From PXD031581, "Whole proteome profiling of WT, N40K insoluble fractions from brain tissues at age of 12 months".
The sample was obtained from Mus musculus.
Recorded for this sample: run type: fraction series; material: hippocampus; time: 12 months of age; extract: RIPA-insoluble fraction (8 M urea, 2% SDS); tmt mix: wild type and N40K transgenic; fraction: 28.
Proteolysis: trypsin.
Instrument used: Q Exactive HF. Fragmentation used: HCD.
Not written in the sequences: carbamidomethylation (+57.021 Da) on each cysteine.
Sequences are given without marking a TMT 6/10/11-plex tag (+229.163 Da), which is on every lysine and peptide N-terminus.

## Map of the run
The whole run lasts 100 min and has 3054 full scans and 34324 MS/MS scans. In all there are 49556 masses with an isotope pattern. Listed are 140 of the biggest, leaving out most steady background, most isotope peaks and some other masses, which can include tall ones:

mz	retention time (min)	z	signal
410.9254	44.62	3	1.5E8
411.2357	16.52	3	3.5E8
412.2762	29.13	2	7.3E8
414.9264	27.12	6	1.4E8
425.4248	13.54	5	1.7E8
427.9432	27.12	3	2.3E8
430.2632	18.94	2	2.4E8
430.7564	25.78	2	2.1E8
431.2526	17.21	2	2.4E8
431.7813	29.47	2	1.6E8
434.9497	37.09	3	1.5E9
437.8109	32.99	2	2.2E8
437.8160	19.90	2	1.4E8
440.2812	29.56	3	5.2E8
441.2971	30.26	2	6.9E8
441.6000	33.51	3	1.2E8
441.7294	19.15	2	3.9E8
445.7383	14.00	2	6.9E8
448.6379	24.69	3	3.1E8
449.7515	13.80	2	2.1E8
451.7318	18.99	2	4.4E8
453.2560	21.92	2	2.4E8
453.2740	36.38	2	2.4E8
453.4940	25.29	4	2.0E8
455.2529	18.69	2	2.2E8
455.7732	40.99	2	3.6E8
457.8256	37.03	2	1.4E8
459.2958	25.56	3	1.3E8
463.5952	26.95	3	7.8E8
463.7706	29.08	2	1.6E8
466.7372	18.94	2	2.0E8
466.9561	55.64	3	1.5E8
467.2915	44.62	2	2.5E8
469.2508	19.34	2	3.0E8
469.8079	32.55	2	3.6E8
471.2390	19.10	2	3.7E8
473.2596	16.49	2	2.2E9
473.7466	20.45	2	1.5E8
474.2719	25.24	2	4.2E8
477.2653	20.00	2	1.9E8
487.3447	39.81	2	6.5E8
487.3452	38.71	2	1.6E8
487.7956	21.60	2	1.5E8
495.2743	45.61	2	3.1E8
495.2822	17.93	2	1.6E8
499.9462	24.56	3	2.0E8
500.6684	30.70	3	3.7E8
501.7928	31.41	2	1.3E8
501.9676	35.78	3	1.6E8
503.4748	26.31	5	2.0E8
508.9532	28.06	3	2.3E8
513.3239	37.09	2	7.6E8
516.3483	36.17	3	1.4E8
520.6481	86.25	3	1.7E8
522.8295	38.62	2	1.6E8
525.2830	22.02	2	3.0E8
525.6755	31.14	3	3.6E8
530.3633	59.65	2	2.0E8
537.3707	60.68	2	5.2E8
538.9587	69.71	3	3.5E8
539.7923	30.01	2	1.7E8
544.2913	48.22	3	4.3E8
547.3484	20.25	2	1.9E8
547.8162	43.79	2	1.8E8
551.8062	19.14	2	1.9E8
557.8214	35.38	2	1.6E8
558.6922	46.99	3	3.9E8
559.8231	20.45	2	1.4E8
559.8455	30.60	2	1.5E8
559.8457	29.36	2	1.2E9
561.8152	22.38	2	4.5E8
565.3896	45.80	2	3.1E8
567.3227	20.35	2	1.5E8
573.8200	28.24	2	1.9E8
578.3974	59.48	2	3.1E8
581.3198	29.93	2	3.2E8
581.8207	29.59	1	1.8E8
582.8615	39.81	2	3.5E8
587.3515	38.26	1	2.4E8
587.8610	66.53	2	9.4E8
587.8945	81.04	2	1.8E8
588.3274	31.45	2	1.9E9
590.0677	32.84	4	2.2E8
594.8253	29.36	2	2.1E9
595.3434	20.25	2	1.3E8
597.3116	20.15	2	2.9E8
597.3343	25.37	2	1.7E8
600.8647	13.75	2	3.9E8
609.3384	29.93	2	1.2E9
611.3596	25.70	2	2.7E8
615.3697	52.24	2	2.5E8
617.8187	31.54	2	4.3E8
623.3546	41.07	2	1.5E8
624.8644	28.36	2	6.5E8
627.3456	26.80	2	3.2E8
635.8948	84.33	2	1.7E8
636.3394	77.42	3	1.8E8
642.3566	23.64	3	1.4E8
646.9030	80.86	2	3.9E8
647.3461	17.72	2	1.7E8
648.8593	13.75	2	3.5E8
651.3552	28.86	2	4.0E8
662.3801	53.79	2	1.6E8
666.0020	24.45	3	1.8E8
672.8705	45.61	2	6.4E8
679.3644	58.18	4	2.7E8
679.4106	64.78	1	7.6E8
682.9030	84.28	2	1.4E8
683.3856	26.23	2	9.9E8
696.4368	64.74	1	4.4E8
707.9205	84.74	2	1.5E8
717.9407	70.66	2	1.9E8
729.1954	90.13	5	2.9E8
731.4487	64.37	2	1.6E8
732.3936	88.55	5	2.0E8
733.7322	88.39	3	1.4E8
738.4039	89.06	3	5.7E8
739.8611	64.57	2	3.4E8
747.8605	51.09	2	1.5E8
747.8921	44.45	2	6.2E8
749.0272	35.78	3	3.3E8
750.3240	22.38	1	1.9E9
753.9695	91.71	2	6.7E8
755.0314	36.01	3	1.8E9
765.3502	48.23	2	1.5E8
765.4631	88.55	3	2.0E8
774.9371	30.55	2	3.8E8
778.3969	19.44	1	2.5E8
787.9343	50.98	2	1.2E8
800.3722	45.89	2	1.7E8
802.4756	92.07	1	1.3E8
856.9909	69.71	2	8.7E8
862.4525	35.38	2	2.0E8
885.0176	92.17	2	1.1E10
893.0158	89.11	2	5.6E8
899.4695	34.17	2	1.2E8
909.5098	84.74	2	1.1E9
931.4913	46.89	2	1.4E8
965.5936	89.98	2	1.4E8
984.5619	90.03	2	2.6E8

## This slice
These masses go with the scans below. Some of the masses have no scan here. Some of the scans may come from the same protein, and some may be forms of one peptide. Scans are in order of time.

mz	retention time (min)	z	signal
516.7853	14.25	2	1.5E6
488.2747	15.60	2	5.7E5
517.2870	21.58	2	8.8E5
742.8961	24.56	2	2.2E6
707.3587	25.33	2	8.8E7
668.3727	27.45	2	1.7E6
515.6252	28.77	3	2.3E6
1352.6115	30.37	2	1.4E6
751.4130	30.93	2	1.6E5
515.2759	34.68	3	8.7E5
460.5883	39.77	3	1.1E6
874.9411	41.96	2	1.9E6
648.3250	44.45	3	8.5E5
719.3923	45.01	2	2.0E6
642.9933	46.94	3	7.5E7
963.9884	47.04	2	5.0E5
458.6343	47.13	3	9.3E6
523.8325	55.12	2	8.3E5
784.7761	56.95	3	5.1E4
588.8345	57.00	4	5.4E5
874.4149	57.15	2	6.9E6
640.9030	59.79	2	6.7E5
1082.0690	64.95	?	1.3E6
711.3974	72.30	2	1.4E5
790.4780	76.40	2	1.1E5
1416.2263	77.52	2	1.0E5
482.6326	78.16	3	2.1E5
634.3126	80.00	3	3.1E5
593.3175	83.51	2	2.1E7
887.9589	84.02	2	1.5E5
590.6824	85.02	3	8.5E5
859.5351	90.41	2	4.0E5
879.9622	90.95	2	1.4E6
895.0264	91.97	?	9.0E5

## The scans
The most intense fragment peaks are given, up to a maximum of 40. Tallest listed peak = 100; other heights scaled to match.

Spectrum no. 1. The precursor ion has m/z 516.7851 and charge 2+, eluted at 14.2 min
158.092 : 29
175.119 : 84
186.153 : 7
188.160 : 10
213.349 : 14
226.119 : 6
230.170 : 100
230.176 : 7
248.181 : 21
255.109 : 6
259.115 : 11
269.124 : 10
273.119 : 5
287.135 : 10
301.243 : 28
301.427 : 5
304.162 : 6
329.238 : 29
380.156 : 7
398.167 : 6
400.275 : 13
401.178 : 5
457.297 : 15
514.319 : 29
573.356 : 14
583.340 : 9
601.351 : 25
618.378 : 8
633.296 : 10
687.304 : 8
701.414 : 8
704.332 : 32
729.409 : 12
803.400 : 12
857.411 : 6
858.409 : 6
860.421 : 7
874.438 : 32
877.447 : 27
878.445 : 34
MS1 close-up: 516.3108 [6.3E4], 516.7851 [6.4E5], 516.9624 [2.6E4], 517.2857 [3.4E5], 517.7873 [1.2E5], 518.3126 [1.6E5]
Assignments:
mz,ion
158.092,y1-NH3+
175.119,y1+
230.170,cleaved tag
255.109,GSQ-H2O internal
273.119,GSQ internal
287.135,y2-NH3+
301.243,a1+
304.162,y2+
329.238,b1+
400.275,b2+
457.297,b3+
514.319,b4+
573.356,a5+
583.340,b5-H2O+
601.351,b5+
633.296,y6+
687.304,y7-NH3+
701.414,a6+
704.332,y7+
729.409,b6+
Peptide matches:
#1 VAGGSQER 0.99
Protein: Nischarin (Nisch, Q80TM9)

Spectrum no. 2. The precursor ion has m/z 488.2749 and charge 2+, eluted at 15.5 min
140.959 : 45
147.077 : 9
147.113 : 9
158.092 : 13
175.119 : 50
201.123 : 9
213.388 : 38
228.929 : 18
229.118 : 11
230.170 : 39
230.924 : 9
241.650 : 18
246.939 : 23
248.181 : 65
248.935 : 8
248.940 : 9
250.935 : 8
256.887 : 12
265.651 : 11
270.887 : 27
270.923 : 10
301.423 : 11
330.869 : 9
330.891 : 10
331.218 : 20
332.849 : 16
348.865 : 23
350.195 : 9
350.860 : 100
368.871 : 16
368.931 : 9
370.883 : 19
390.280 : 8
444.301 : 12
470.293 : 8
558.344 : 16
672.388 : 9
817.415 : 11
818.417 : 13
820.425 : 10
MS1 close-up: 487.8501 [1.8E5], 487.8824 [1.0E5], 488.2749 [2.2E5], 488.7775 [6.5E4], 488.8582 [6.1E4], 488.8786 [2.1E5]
Assignments:
mz,ion
158.092,y1-NH3+
175.119,y1+
230.170,cleaved tag
558.344,b4+
672.388,b5+
Peptide matches:
#1 GGLTNER 0.55
#2 another sequence or form 0.45
Protein: ATP synthase subunit alpha (Q3U452), if the peptide is right

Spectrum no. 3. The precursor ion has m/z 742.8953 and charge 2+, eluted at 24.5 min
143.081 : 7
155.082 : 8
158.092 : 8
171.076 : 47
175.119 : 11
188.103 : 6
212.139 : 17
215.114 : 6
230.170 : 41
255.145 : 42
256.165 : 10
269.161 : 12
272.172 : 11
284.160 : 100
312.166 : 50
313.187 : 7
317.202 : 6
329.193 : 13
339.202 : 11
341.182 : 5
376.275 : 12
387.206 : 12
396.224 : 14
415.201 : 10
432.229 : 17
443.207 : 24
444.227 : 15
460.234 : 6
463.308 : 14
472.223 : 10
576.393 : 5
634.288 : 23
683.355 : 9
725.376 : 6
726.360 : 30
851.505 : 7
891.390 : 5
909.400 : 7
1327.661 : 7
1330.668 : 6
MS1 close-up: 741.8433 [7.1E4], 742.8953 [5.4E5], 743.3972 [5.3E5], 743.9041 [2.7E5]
Assignments:
mz,ion
230.170,cleaved tag
317.202,b1+
376.275,y1+
432.229,b2+
463.308,y2+
576.393,y3+
634.288,b4+
851.505,y6+
891.390,b7-H2O+
909.400,b7+
Peptide matches:
#1 SDSDSSTLSK 0.90
Protein: Protein KIBRA (Wwc1, Q5SXA9)

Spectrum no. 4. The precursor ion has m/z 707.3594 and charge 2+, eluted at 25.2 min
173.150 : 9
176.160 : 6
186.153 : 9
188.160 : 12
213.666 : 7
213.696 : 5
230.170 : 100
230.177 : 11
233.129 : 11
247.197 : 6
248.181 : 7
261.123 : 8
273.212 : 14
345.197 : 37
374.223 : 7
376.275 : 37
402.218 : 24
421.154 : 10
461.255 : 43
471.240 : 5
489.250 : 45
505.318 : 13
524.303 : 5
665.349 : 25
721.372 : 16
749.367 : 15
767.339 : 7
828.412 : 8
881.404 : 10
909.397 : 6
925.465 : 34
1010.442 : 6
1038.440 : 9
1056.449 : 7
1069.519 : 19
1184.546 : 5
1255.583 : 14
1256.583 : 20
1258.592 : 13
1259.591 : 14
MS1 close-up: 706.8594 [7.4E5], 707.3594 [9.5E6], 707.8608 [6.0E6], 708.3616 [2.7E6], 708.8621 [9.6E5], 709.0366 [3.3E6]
Assignments:
mz,ion
230.170,cleaved tag
233.129,PY-CO internal
261.123,PY internal
345.197,b1+
374.223,a2+
376.275,y1+
402.218,b2+
421.154,PYC internal
461.255,a3+
471.240,b3-H2O+
489.250,b3+
505.318,y2+
665.349,y3+
721.372,a5+
749.367,b5+
828.412,y4+
881.404,a6+
909.397,b6+
925.465,y5+
1010.442,a7+
1038.440,b7+
1069.519,y7+
Peptide matches:
#1 DGSPYCEK 0.99
Protein: Actin-binding LIM protein 1 (Ablim1, Q8K4G5)

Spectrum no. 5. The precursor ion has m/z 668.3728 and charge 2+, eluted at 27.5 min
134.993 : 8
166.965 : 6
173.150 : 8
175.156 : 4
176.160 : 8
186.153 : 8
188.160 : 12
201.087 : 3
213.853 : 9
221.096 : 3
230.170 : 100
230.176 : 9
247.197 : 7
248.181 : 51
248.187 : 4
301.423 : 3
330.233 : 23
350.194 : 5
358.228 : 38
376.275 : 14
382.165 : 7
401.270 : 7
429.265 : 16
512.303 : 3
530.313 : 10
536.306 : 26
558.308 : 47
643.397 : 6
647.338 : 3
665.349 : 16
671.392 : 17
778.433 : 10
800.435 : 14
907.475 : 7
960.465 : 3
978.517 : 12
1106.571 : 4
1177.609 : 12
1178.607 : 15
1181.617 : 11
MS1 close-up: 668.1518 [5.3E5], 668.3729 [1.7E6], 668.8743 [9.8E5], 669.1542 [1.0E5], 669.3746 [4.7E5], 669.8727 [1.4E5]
Assignments:
mz,ion
201.087,AE internal
230.170,cleaved tag
330.233,a1+
358.228,b1+
376.275,y1+
401.270,a2+
429.265,b2+
530.313,a3+
536.306,y2+
558.308,b3+
643.397,a4+
647.338,y3-H2O+
665.349,y3+
671.392,b4+
778.433,y4+
800.435,b5+
907.475,y5+
960.465,b6+
978.517,y6+
Peptide matches:
#1 QAEIECK 0.99
Protein: Ecotropic viral integration site 5 protein (Evi5, P97366)

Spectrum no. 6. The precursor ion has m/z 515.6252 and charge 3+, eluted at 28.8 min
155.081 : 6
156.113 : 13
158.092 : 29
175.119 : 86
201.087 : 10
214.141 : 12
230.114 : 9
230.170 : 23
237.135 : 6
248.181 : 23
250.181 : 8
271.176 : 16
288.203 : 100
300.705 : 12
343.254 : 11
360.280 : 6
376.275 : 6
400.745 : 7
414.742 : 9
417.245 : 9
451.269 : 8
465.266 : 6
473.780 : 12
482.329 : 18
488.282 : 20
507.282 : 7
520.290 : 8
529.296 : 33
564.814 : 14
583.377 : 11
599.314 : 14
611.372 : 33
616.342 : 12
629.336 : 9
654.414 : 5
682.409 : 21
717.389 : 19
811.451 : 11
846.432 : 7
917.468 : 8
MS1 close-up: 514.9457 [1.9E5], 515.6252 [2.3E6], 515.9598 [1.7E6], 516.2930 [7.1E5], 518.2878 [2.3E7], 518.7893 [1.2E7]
Assignments:
mz,ion
158.092,y1-NH3+
175.119,y1+
201.087,EA internal
230.114,TQ internal
230.170,cleaved tag
250.181,b2++
271.176,y2-NH3+
288.203,y2+
343.254,b1+
414.742,b5++
417.245,y3+
465.266,b6++
482.329,b2-NH3+
488.282,y4+
520.290,b7-H2O++
529.296,b7++
564.814,b8++
599.314,y5-NH3+
611.372,b3-NH3+
616.342,y5+
629.336,b9++
682.409,b4-NH3+
717.389,y6+
811.451,b5-NH3+
846.432,y7+
917.468,y8+
Peptide matches:
#1 LREAETQAEIR 0.99
Protein: Ecotropic viral integration site 5 protein (Evi5, P97366)

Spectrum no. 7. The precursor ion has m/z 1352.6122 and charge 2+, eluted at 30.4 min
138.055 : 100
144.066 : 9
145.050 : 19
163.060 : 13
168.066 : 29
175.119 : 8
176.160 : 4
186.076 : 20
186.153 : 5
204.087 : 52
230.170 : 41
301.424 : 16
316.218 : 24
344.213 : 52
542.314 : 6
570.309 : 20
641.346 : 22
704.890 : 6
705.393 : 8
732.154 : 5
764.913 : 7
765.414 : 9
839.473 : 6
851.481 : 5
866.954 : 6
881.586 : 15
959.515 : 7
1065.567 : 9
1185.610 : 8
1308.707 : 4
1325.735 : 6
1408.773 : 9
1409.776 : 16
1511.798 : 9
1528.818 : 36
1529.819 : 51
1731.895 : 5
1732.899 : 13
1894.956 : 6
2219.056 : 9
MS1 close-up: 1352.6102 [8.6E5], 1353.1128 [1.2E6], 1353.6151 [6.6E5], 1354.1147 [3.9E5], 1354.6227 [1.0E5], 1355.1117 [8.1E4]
Assignments:
mz,ion
138.055,ox HexNAc fragment
144.066,ox HexNAc fragment
168.066,ox HexNAc-2H2O
175.119,y1+
186.076,ox HexNAc-H2O
204.087,ox HexNAc
230.170,cleaved tag
316.218,a1+
344.213,b1+
542.314,a3+
570.309,b3+
641.346,b4+
764.913,Y1++
765.414,Y1++ isotope
851.481,b6+
1325.735,Y0+
1528.818,Y1+
1529.819,Y1+ isotope
1731.895,Y2+
Peptide matches:
#1 NPEAPLN(+1378.48)VSR 0.90
Protein: Semaphorin-7A (Sema7a, Q9QUR8)

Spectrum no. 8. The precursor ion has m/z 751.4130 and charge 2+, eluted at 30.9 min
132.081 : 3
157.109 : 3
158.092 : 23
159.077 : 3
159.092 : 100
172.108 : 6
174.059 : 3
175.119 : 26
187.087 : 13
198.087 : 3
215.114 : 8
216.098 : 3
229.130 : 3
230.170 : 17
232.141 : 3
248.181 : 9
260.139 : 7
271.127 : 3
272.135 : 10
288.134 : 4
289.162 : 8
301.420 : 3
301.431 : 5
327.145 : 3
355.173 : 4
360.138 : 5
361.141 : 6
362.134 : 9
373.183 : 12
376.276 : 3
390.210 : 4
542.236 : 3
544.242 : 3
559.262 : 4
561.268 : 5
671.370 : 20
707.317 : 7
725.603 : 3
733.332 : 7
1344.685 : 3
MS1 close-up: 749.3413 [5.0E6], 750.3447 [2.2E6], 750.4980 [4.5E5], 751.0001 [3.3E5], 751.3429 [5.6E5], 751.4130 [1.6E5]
Assignments:
mz,ion
157.109,y1-H2O+
158.092,y1-NH3+
175.119,y1+
229.130,y2-NH3+
230.170,cleaved tag
Peptide matches:
#1 GPSGTVSEAQLAR 0.60
#2 GDLGNVRAEAGGR via the M+1 peak 0.10
#3 another sequence or form 0.30
Protein: Myoferlin (Myof, Q69ZN7), if the peptide is right

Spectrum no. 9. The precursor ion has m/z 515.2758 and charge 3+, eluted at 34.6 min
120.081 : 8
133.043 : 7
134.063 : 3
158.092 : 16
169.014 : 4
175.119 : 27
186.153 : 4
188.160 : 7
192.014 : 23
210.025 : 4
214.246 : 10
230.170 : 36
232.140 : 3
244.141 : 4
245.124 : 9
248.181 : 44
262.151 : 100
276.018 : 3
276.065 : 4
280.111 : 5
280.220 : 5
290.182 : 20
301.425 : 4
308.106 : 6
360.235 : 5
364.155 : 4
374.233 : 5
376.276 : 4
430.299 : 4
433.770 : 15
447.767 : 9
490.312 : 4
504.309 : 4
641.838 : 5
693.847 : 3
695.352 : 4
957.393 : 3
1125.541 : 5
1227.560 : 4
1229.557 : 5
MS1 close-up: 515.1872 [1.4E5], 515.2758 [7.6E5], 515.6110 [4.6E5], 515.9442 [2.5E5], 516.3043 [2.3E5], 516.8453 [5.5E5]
Assignments:
mz,ion
120.081,imm. F
133.043,imm. C(cam)
158.092,y1-NH3+
175.119,y1+
230.170,cleaved tag
244.141,y2-H2O+
245.124,y2-NH3+
262.151,y2+
276.065,CD internal
280.111,CF-CO internal
308.106,CF internal
374.233,b2++
447.767,b3++
504.309,b4++
641.838,b6++
957.393,y7+
Peptide matches:
#1 KCFICDSR 0.50
#2 KCFLCDSR 0.50
Protein: Laminin subunit beta-2 (Lamb2, Q61292) (or a close relative)

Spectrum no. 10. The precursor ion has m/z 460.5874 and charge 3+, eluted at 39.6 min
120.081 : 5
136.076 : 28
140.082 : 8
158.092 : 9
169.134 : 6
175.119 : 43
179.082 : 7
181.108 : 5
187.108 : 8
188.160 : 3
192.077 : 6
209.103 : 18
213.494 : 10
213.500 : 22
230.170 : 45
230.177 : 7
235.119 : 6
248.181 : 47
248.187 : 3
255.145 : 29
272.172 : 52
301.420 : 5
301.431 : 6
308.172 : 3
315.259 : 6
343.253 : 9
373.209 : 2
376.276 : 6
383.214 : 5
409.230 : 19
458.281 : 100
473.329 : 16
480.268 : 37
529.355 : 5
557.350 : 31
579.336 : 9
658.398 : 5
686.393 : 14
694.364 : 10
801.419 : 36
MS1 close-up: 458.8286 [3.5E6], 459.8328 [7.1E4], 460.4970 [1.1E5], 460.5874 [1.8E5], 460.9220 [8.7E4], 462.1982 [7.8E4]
Assignments:
mz,ion
158.092,y1-NH3+
175.119,y1+
181.108,AH-CO internal
209.103,AH internal
230.170,cleaved tag
235.119,HP internal
255.145,y2-NH3+
272.172,y2+
308.172,VAH internal
315.259,a1+
343.253,b1+
409.230,y3+
458.281,b2+
480.268,y4+
529.355,a3+
557.350,b3+
579.336,y5+
658.398,a4+
686.393,b4+
694.364,y6+
801.419,b5+
Peptide matches:
#1 LDVEDVAHPR 0.99
Protein: A kinase anchor protein 11 (Akap11, E9Q777)

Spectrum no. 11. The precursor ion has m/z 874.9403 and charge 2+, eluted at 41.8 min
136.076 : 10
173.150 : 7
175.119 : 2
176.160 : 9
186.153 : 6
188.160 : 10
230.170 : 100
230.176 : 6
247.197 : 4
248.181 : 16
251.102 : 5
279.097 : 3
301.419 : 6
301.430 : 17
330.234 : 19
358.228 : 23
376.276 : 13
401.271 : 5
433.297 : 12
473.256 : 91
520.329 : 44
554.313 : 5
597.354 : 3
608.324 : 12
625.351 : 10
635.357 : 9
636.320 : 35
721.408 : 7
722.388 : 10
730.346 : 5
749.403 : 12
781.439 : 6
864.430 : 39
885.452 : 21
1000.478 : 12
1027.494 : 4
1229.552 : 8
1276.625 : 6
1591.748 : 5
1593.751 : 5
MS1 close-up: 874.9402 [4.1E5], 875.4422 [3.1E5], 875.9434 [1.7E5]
Assignments:
mz,ion
136.076,imm. Y
230.170,cleaved tag
251.102,YS internal
279.097,DY internal
330.234,a1+
358.228,b1+
376.276,y1+
433.297,y2+
473.256,b2+
520.329,y3+
608.324,a3+
635.357,y4+
636.320,b3+
721.408,a4+
722.388,y5+
749.403,b4+
864.430,b5+
885.452,y6+
1000.478,y7+
1027.494,b6+
1229.552,b8+
1276.625,y9+
Peptide matches:
#1 QDYIDYSDSGK 0.99
Protein: H/ACA ribonucleoprotein complex subunit DKC1 (Dkc1, Q9ESX5)

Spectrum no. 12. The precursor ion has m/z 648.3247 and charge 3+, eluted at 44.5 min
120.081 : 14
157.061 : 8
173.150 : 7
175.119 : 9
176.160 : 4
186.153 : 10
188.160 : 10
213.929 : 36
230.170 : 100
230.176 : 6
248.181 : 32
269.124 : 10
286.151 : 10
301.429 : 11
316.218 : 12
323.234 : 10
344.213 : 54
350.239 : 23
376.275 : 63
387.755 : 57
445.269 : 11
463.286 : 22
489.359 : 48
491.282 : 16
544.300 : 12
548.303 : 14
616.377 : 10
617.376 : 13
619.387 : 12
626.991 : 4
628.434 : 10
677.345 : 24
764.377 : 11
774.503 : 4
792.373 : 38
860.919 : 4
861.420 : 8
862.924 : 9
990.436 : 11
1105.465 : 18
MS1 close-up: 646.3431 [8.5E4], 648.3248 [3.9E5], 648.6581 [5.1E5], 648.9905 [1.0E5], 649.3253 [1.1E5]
Assignments:
mz,ion
120.081,imm. F
230.170,cleaved tag
286.151,ER internal
316.218,a1+
323.234,y3++
344.213,b1+
376.275,y1+
387.755,y4++
445.269,y5++
463.286,a2+
489.359,y2+
491.282,b2+
548.303,b3+
626.991,parent-CH4SO+++
628.434,y3-NH3+
677.345,b4+
764.377,a5+
774.503,y4+
792.373,b5+
990.436,b7-CH4SO+
1105.465,b8-CH4SO+
Peptide matches:
#1 NFGEDM(+15.99)DDERLK 0.99
Protein: Polyadenylate-binding protein 1 (Pabpc1, P29341)

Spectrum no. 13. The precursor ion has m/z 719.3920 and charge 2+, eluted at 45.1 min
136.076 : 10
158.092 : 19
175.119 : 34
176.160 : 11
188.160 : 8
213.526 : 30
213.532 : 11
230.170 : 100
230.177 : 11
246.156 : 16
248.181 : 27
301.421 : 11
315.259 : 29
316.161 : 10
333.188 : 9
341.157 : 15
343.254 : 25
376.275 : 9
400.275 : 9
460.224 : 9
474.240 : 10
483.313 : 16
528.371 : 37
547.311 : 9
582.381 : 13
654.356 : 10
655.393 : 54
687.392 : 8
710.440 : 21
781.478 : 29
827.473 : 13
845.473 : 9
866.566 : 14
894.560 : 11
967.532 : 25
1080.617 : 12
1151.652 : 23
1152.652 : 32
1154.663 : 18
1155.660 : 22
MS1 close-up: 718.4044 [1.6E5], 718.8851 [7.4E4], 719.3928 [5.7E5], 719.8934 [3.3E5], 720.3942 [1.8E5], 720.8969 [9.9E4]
Assignments:
mz,ion
158.092,y1-NH3+
175.119,y1+
230.170,cleaved tag
246.156,y2+
315.259,a1+
316.161,y3-NH3+
333.188,y3+
343.254,b1+
400.275,b2+
460.224,QAIM(+15.99) internal
483.313,b3-CH4SO+
547.311,b3+
582.381,b4-CH4SO+
687.392,parent-CH4SO++
710.440,b5-CH4SO+
781.478,b6-CH4SO+
827.473,y8-CH4SO+
845.473,b6+
894.560,b7-CH4SO+
Peptide matches:
#1 LGM(+15.99)VQAIM(+15.99)SAR 0.99
Protein: Laminin subunit beta-2 (Lamb2, Q61292)

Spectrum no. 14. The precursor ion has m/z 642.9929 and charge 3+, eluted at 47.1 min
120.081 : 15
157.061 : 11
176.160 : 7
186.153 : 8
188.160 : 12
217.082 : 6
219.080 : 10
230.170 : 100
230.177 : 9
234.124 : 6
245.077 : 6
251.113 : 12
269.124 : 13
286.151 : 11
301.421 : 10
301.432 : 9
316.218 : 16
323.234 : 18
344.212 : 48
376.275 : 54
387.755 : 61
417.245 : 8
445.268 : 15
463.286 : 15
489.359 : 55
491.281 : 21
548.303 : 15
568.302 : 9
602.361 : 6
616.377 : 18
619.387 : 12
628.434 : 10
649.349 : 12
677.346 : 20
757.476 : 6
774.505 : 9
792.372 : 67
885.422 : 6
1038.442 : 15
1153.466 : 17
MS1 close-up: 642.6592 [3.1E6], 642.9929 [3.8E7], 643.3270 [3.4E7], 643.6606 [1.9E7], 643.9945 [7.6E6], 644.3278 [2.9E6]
Relative to scan 12, the neutral mass is about 16.00 Da lighter. Shared peaks include scan 12's b4+, b5+, y1+, y2+, y3++, y4+, y4++ and y5++.
Assignments:
mz,ion
120.081,imm. F
217.082,ED-CO internal
230.170,cleaved tag
245.077,ED internal
286.151,ER internal
316.218,a1+
323.234,y3++
344.212,b1+
376.275,y1+
387.755,y4++
445.268,y5++
463.286,a2+
489.359,y2+
491.281,b2+
548.303,b3+
568.302,y7++
628.434,y3-NH3+
649.349,a4+
677.346,b4+
757.476,y4-NH3+
774.505,y4+
792.372,b5+
1038.442,b7+
1153.466,b8+
Peptide matches:
#1 NFGEDMDDERLK 0.99
Protein: Polyadenylate-binding protein 1 (Pabpc1, P29341)

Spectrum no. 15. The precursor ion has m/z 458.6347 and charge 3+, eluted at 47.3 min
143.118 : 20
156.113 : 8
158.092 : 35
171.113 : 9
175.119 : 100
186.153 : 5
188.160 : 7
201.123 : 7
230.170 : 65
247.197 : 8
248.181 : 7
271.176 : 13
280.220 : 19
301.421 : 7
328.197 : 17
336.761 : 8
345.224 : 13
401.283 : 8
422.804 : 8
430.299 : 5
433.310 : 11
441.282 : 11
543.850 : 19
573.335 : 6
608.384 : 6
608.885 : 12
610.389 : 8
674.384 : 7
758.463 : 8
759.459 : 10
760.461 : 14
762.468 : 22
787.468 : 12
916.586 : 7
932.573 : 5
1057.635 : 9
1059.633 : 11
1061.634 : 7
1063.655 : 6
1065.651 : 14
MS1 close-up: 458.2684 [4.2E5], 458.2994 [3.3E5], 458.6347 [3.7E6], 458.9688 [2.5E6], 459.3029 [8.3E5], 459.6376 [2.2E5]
Assignments:
mz,ion
143.118,IG-CO internal
158.092,y1-NH3+
171.113,IG internal
175.119,y1+
230.170,cleaved tag
271.176,y2-NH3+
328.197,y3-NH3+
345.224,y3+
401.283,b3++
441.282,y4-NH3+
543.850,b6++
573.335,y5+
674.384,y6+
787.468,y7+
916.586,b4+
Peptide matches:
#1 KLTDIGIR 0.99
Protein: Long-chain specific acyl-CoA dehydrogenase, mitochondrial (Acadl, A0A0R4J083)

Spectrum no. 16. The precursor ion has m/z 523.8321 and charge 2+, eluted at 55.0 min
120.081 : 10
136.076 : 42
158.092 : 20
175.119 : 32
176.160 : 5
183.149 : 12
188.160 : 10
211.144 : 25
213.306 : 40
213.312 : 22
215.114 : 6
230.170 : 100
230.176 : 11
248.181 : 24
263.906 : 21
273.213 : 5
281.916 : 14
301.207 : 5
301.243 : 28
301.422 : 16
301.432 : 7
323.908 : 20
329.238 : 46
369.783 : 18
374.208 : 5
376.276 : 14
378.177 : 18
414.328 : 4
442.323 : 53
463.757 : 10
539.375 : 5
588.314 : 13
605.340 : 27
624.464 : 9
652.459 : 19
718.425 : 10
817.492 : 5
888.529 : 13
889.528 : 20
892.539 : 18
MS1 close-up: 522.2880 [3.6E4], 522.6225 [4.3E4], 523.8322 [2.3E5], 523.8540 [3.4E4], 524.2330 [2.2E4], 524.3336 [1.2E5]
Assignments:
mz,ion
136.076,imm. Y
158.092,y1-NH3+
175.119,y1+
183.149,IP-CO internal
211.144,IP internal
215.114,y2-NH3+
230.170,cleaved tag
301.243,a1+
329.238,b1+
374.208,PLY internal
378.177,y3-NH3+
414.328,a2+
442.323,b2+
539.375,b3+
588.314,y5-NH3+
605.340,y5+
624.464,a4+
652.459,b4+
718.425,y6+
Peptide matches:
#1 VIPLYGR 0.99
Protein: E3 ubiquitin-protein ligase RNF185 (Rnf185, Q91YT2)

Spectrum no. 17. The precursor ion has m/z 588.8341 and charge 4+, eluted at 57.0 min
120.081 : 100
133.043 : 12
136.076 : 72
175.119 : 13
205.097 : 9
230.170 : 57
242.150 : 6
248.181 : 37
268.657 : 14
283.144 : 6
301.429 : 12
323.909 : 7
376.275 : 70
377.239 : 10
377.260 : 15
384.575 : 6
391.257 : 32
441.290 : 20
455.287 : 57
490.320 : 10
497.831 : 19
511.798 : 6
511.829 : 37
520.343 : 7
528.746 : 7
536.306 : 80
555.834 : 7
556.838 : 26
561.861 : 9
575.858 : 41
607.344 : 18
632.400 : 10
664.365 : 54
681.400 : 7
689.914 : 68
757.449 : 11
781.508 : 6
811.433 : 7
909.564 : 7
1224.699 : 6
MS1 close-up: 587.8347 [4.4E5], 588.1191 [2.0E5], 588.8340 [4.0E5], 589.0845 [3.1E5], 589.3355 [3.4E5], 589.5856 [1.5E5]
Assignments:
mz,ion
120.081,imm. F
133.043,imm. C(cam)
136.076,imm. Y
205.097,FG internal
230.170,cleaved tag
242.150,QL internal
268.657,y2++
376.275,y1+
391.257,b3++
455.287,b4++
511.829,b5++
536.306,y2+
575.858,b6++
607.344,y3+
632.400,b7++
664.365,y4+
681.400,b8-NH3++
689.914,b8++
781.508,b3+
811.433,y5+
909.564,b4+
Peptide matches:
#1 KGHQLQLDYFGACK 0.99
Protein: SPARC-like protein 1 (Sparcl1, P70663)

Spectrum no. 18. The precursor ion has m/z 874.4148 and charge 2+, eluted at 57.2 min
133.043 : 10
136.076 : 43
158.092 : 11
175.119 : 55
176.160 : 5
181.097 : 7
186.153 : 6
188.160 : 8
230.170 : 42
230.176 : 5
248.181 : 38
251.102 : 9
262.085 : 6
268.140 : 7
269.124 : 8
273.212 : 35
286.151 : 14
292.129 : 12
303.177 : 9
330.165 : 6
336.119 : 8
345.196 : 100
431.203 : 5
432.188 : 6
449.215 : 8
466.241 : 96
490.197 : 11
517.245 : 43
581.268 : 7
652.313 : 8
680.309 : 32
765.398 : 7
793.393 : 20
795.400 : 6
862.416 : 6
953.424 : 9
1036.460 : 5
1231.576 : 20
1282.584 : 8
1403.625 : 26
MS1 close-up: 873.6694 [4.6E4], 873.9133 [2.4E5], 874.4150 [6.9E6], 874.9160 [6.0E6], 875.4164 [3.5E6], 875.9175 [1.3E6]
Assignments:
mz,ion
133.043,imm. C(cam)
136.076,imm. Y
158.092,y1-NH3+
175.119,y1+
230.170,cleaved tag
262.085,CT internal
286.151,y2-NH3+
292.129,YQ internal
303.177,y2+
330.165,TLD internal
336.119,GDY internal
345.196,b1+
449.215,y3-NH3+
466.241,y3+
490.197,CTLD internal
517.245,b3+
581.268,y4+
652.313,a4+
680.309,b4+
765.398,a5+
793.393,b5+
795.400,y6+
953.424,b6+
1036.460,b7-H2O+
1231.576,y9+
1282.584,b9+
1403.625,y11+
Peptide matches:
#1 N(+0.98)GDYLCTLDYQR 0.99
Protein: Actin-binding LIM protein 1 (Ablim1, Q8K4G5)

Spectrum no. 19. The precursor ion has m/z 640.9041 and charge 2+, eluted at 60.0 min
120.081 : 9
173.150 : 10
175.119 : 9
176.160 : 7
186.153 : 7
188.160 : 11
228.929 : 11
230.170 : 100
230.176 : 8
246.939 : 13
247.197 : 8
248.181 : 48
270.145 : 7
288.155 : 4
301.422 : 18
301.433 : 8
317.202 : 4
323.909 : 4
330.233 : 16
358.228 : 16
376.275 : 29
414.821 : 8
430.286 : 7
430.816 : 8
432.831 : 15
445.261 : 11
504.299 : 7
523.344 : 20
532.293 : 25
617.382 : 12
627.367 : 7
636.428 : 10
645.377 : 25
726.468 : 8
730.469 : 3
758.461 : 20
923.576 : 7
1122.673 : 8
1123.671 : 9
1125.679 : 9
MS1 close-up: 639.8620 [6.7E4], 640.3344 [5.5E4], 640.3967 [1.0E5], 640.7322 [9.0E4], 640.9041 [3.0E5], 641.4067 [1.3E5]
Assignments:
mz,ion
120.081,imm. F
230.170,cleaved tag
270.145,SSL-H2O internal
288.155,SSL internal
330.233,a1+
358.228,b1+
376.275,y1+
445.261,b2+
504.299,a3+
523.344,y2+
532.293,b3+
617.382,a4+
627.367,b4-H2O+
636.428,y3+
645.377,b4+
730.469,a5+
758.461,b5+
923.576,y6+
Peptide matches:
#1 QSSLLFK 0.99
Protein: Gamma-tubulin complex component 4 (Tubgcp4, Q9D4F8)

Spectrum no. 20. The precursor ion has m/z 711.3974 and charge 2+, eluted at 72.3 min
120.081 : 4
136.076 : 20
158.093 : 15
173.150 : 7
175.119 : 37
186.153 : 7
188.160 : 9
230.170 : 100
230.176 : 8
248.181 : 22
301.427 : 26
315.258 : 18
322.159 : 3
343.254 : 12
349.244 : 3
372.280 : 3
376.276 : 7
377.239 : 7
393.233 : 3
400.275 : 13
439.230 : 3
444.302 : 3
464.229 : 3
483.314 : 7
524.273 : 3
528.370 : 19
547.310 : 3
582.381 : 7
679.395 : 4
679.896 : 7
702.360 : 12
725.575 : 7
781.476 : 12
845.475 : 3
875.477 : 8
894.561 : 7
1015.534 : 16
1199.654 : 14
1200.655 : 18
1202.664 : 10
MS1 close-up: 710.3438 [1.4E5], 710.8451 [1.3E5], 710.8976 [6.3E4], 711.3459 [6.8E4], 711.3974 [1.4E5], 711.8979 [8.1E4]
Against scan 13, the neutral mass is about 15.99 Da lighter. Recurring here: that scan's b1+, b2+, b3+, b6+ and y1+.
Assignments:
mz,ion
158.093,y1-NH3+
175.119,y1+
230.170,cleaved tag
315.258,a1+
343.254,b1+
372.280,a2+
400.275,b2+
464.229,y4+
483.314,b3-CH4SO+
547.310,b3+
582.381,b4-CH4SO+
679.395,parent-CH4SO++
781.476,b6-CH4SO+
845.475,b6+
875.477,y8+
894.561,b7-CH4SO+
1015.534,y10-CH4SO+
Peptide matches:
#1 LGM(+15.99)VQAIMSAR 0.99
Protein: Laminin subunit beta-2 (Lamb2, Q61292)

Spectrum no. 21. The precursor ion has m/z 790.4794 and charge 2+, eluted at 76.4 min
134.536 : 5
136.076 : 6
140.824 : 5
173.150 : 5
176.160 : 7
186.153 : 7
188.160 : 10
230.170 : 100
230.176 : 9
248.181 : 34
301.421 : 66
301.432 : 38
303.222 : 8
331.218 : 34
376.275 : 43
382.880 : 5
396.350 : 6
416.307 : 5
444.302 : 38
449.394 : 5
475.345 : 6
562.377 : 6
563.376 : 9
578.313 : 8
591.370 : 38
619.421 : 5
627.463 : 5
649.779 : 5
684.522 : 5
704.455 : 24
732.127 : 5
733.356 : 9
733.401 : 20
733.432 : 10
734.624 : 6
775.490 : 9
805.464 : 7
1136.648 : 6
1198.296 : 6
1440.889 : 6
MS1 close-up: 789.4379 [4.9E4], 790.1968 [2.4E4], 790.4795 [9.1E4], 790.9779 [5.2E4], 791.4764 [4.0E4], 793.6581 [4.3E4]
Assignments:
mz,ion
230.170,cleaved tag
303.222,a1+
331.218,b1+
376.275,y1+
416.307,a2+
444.302,b2+
475.345,y2+
562.377,y3+
563.376,a3+
591.370,b3+
704.455,b4+
775.490,b5+
805.464,y5+
1136.648,y8+
Peptide matches:
#1 TLFLAENSVK 0.99
Protein: Protein sidekick-2 (Sdk2, Q6V4S5)

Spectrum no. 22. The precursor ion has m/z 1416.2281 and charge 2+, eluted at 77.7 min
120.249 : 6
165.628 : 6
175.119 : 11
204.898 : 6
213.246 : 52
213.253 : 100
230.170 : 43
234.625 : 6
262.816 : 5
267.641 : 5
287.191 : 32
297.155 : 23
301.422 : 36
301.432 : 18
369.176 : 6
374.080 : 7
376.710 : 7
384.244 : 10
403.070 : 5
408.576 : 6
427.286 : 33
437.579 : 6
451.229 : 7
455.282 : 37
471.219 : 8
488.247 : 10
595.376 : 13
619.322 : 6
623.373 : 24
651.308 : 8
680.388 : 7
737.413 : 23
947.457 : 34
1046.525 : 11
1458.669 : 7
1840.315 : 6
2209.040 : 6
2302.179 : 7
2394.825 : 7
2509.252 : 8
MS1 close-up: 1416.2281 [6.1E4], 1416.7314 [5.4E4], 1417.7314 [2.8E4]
Assignments:
mz,ion
175.119,y1+
230.170,cleaved tag
287.191,b1+
297.155,PAQ internal
369.176,APAE internal
384.244,b2+
427.286,a3+
451.229,PAPAGG internal
455.282,b3+
471.219,y4-NH3+
488.247,y4+
595.376,a5+
623.373,b5+
651.308,y5+
680.388,b6+
737.413,b7+
947.457,y8+
1046.525,y9+
Peptide matches:
#1 GPAPAGGPAPAEALAQAEVPAQYPSER 0.90
Protein: Nischarin (Nisch, Q80TM9)

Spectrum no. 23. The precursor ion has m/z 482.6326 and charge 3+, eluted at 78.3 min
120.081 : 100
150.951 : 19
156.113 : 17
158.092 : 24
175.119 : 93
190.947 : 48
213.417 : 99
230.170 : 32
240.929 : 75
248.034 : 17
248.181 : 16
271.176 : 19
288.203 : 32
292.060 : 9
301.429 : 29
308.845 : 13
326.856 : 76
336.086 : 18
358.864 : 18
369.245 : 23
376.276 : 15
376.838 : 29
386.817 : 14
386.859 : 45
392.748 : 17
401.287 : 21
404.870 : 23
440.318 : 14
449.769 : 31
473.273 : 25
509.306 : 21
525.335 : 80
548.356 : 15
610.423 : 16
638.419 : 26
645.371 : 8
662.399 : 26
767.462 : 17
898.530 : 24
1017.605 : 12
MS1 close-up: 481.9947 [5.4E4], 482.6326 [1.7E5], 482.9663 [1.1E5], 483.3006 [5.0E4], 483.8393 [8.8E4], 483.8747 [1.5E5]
Assignments:
mz,ion
120.081,imm. F
158.092,y1-NH3+
175.119,y1+
230.170,cleaved tag
271.176,y2-NH3+
288.203,y2+
392.748,b5++
401.287,y3+
449.769,b6++
525.335,b3-NH3+
548.356,y4+
638.419,b4-NH3+
645.371,y5-NH3+
662.399,y5+
767.462,b5-NH3+
898.530,b6+
Peptide matches:
#1 RVGLENFLLR 0.99
Protein: Sorting nexin-4 (Snx4, Q91YJ2)

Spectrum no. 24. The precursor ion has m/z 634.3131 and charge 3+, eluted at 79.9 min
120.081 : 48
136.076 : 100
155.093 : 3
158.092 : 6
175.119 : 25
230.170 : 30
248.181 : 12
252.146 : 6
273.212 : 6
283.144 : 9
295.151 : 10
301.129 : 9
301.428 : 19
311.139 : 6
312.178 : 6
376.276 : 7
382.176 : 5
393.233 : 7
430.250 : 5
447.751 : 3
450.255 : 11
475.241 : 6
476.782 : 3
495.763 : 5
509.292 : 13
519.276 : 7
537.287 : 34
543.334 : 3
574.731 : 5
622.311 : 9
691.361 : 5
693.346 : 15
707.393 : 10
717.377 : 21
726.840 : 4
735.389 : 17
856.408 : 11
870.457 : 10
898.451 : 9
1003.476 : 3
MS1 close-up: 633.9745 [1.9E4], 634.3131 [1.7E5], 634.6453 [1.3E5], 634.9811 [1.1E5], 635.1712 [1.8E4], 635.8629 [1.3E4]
Assignments:
mz,ion
120.081,imm. F
136.076,imm. Y
158.092,y1-NH3+
175.119,y1+
230.170,cleaved tag
283.144,YF-CO internal
295.151,y2-NH3+
301.129,YH internal
311.139,YF internal
312.178,y2+
382.176,FYA internal
393.233,b1+
450.255,b2+
475.241,y3+
509.292,a3+
519.276,b3-H2O+
537.287,b3+
622.311,y4+
693.346,y5+
707.393,a5+
717.377,b5-H2O+
735.389,b5+
856.408,y6+
870.457,a6+
898.451,b6+
1003.476,y7+
Peptide matches:
#1 YGSPTYFYAFYHR 0.99
Protein: Neuroligin 4-like (Nlgn4l, B0F2B4)

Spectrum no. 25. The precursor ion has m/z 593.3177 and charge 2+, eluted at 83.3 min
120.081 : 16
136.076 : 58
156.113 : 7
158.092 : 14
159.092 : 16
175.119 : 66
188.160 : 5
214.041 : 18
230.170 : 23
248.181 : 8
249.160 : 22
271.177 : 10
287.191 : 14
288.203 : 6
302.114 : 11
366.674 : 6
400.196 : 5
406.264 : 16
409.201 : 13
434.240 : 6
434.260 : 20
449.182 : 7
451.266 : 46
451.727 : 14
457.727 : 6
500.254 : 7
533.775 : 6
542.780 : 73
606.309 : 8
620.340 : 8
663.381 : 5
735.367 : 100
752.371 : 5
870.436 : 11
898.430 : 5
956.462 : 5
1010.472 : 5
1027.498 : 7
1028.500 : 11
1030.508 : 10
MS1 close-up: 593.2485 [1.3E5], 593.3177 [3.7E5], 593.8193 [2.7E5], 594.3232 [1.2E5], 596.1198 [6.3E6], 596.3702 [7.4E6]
Assignments:
mz,ion
120.081,imm. F
136.076,imm. Y
158.092,y1-NH3+
159.092,imm. W
175.119,y1+
230.170,cleaved tag
271.177,y2-NH3+
287.191,b1+
288.203,y2+
302.114,WD internal
406.264,a2+
434.240,y3-NH3+
434.260,b2+
449.182,FWD internal
451.266,y3+
620.340,b3+
735.367,b4+
752.371,y5+
870.436,a5+
898.430,b5+
Peptide matches:
#1 GFWDYIR 0.99
Protein: RUN domain-containing protein 3A (Rundc3a, O08576)

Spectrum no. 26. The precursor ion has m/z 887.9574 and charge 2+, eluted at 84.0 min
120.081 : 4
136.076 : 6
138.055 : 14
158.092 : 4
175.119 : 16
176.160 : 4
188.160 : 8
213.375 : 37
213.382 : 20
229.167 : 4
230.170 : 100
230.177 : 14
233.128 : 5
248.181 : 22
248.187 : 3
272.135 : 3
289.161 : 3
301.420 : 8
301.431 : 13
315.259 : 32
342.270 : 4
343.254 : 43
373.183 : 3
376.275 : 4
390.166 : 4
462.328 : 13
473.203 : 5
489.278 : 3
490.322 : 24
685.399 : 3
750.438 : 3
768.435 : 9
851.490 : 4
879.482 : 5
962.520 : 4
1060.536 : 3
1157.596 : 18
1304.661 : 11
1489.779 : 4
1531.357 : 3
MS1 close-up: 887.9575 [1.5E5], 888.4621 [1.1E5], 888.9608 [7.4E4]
Assignments:
mz,ion
120.081,imm. F
136.076,imm. Y
158.092,y1-NH3+
175.119,y1+
230.170,cleaved tag
272.135,y2-NH3+
289.161,y2+
315.259,a1+
343.254,b1+
373.183,y3-NH3+
390.166,PYE internal
462.328,a2+
489.278,y4+
490.322,b2+
685.399,y6-CH4SO+
750.438,b4+
851.490,a5+
879.482,b5+
962.520,b6-CH4SO+
Peptide matches:
#1 IFPYEM(+15.99)LM(+15.99)VTNR 0.99
Protein: Actin-binding LIM protein 1 (Ablim1, Q8K4G5)

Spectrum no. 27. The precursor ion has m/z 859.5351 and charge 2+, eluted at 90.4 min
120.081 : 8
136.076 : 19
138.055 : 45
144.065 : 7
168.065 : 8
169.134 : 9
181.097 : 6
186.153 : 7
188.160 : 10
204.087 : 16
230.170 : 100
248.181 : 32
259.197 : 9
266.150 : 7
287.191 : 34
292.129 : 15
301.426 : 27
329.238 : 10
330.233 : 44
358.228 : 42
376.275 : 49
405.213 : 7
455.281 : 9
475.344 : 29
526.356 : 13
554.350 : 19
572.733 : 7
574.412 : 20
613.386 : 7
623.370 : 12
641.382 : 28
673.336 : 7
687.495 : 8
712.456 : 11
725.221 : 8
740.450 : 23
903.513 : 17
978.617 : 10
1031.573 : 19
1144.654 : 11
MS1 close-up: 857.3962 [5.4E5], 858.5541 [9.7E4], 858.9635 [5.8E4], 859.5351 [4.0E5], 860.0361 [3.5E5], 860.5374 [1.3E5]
Assignments:
mz,ion
136.076,imm. Y
230.170,cleaved tag
259.197,a1+
287.191,b1+
292.129,YQ internal
330.233,a2+
358.228,b2+
376.275,y1+
405.213,YQL internal
455.281,b3+
475.344,y2+
526.356,a4+
554.350,b4+
574.412,y3+
613.386,a5+
623.370,b5-H2O+
641.382,b5+
687.495,y4+
712.456,a6+
740.450,b6+
903.513,b7+
978.617,y6+
1031.573,b8+
1144.654,b9+
Peptide matches:
#1 GAPVSVYQLVVK 0.99
Protein: Receptor-type tyrosine-protein phosphatase T (Ptprt, Q99M80)

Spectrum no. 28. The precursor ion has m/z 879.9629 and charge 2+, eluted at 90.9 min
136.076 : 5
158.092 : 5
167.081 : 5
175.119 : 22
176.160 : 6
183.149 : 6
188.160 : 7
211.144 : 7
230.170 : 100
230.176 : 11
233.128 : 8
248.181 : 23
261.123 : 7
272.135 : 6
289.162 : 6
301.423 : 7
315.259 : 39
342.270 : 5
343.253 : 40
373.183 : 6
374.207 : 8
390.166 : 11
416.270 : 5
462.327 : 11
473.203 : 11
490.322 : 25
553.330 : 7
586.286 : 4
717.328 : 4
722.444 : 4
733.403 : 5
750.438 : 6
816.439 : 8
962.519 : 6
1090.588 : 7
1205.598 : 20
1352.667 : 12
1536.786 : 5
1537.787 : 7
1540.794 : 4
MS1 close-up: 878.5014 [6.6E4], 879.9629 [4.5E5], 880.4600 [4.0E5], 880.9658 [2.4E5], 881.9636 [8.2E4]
Relative to scan 26, this peptide measures about 15.99 Da lighter. Recurring here: scan 26's b1+, b2+, b4+, y1+ and y2+.
Assignments:
mz,ion
136.076,imm. Y
158.092,y1-NH3+
175.119,y1+
230.170,cleaved tag
272.135,y2-NH3+
289.162,y2+
315.259,a1+
343.253,b1+
373.183,y3-NH3+
390.166,PYE internal
462.327,a2+
490.322,b2+
722.444,a4+
733.403,y6+
750.438,b4+
816.439,y7-CH4SO+
962.519,b6-CH4SO+
1205.598,y10-CH4SO+
1352.667,y11-CH4SO+
Peptide matches:
#1 IFPYEM(+15.99)LMVTNR 0.95
Protein: Actin-binding LIM protein 1 (Ablim1, Q8K4G5)

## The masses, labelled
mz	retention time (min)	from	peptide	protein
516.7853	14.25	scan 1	VAGGSQER	Nisch
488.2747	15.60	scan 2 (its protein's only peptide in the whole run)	GGLTNER (uncertain)	ATP synthase subunit alpha (Q3U452), if the peptide is right (rests on one peptide)
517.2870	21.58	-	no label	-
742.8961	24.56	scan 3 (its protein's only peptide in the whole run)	SDSDSSTLSK	Wwc1 (rests on one peptide)
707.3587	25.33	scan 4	DGSPYCEK	Ablim1
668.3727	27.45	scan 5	QAEIECK	Evi5
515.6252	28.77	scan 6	LREAETQAEIR	Evi5
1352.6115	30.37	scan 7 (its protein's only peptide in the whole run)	NPEAPLN(+1378.48)VSR	Sema7a (rests on one peptide)
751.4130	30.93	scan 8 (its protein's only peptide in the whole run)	GPSGTVSEAQLAR (uncertain)	Myof, if the peptide is right (rests on one peptide)
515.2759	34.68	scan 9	KCFICDSR (I or L uncertain)	Lamb2 (or a close relative)
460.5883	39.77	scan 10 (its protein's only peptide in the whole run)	LDVEDVAHPR	Akap11 (rests on one peptide)
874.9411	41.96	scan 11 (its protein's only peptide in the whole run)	QDYIDYSDSGK	Dkc1 (rests on one peptide)
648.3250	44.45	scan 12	NFGEDM(+15.99)DDERLK	Pabpc1
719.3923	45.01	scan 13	LGM(+15.99)VQAIM(+15.99)SAR	Lamb2
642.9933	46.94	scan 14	NFGEDMDDERLK	Pabpc1
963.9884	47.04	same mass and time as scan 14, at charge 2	NFGEDMDDERLK	Pabpc1
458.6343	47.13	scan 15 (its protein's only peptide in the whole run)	KLTDIGIR	Acadl (rests on one peptide)
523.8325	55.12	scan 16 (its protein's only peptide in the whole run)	VIPLYGR	Rnf185 (rests on one peptide)
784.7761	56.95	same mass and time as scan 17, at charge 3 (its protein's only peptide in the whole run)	KGHQLQLDYFGACK	Sparcl1 (rests on one peptide)
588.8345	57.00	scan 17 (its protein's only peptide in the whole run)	KGHQLQLDYFGACK	Sparcl1 (rests on one peptide)
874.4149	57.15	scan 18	N(+0.98)GDYLCTLDYQR	Ablim1
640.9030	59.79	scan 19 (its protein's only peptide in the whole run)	QSSLLFK	Tubgcp4 (rests on one peptide)
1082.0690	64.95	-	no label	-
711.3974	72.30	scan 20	LGM(+15.99)VQAIMSAR	Lamb2
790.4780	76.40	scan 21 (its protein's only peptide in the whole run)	TLFLAENSVK	Sdk2 (rests on one peptide)
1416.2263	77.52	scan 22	GPAPAGGPAPAEALAQAEVPAQYPSER	Nisch
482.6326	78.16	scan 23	RVGLENFLLR	Snx4
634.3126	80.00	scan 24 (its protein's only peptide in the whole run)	YGSPTYFYAFYHR	Nlgn4l (rests on one peptide)
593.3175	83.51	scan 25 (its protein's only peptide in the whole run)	GFWDYIR	Rundc3a (rests on one peptide)
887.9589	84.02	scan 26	IFPYEM(+15.99)LM(+15.99)VTNR	Ablim1
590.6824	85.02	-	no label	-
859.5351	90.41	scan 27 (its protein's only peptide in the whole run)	GAPVSVYQLVVK	Ptprt (rests on one peptide)
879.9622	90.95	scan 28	IFPYEM(+15.99)LMVTNR	Ablim1
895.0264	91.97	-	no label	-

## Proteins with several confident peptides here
- Scans 1 and 22: 2 peptides of Nischarin (Nisch, Q80TM9). These scans cover residues 844-851 and 1173-1199 of its 1593 residues.
- Scans 4, 18, 26 and 28: 3 peptides of Actin-binding LIM protein 1 (Ablim1, Q8K4G5). These scans cover residues 141-152, 268-275 and 798-809 of its 861 residues.
- Scans 5 and 6: 2 peptides of Ecotropic viral integration site 5 protein (Evi5, P97366). These scans cover residues 571-581 and 636-642 of its 809 residues.
- Scans 9, 13 and 20: 2 peptides of Laminin subunit beta-2 (Lamb2, Q61292). These scans cover residues 90-97 and 1239-1249 of its 1799 residues. 1 of the peptides could also come from a close relative.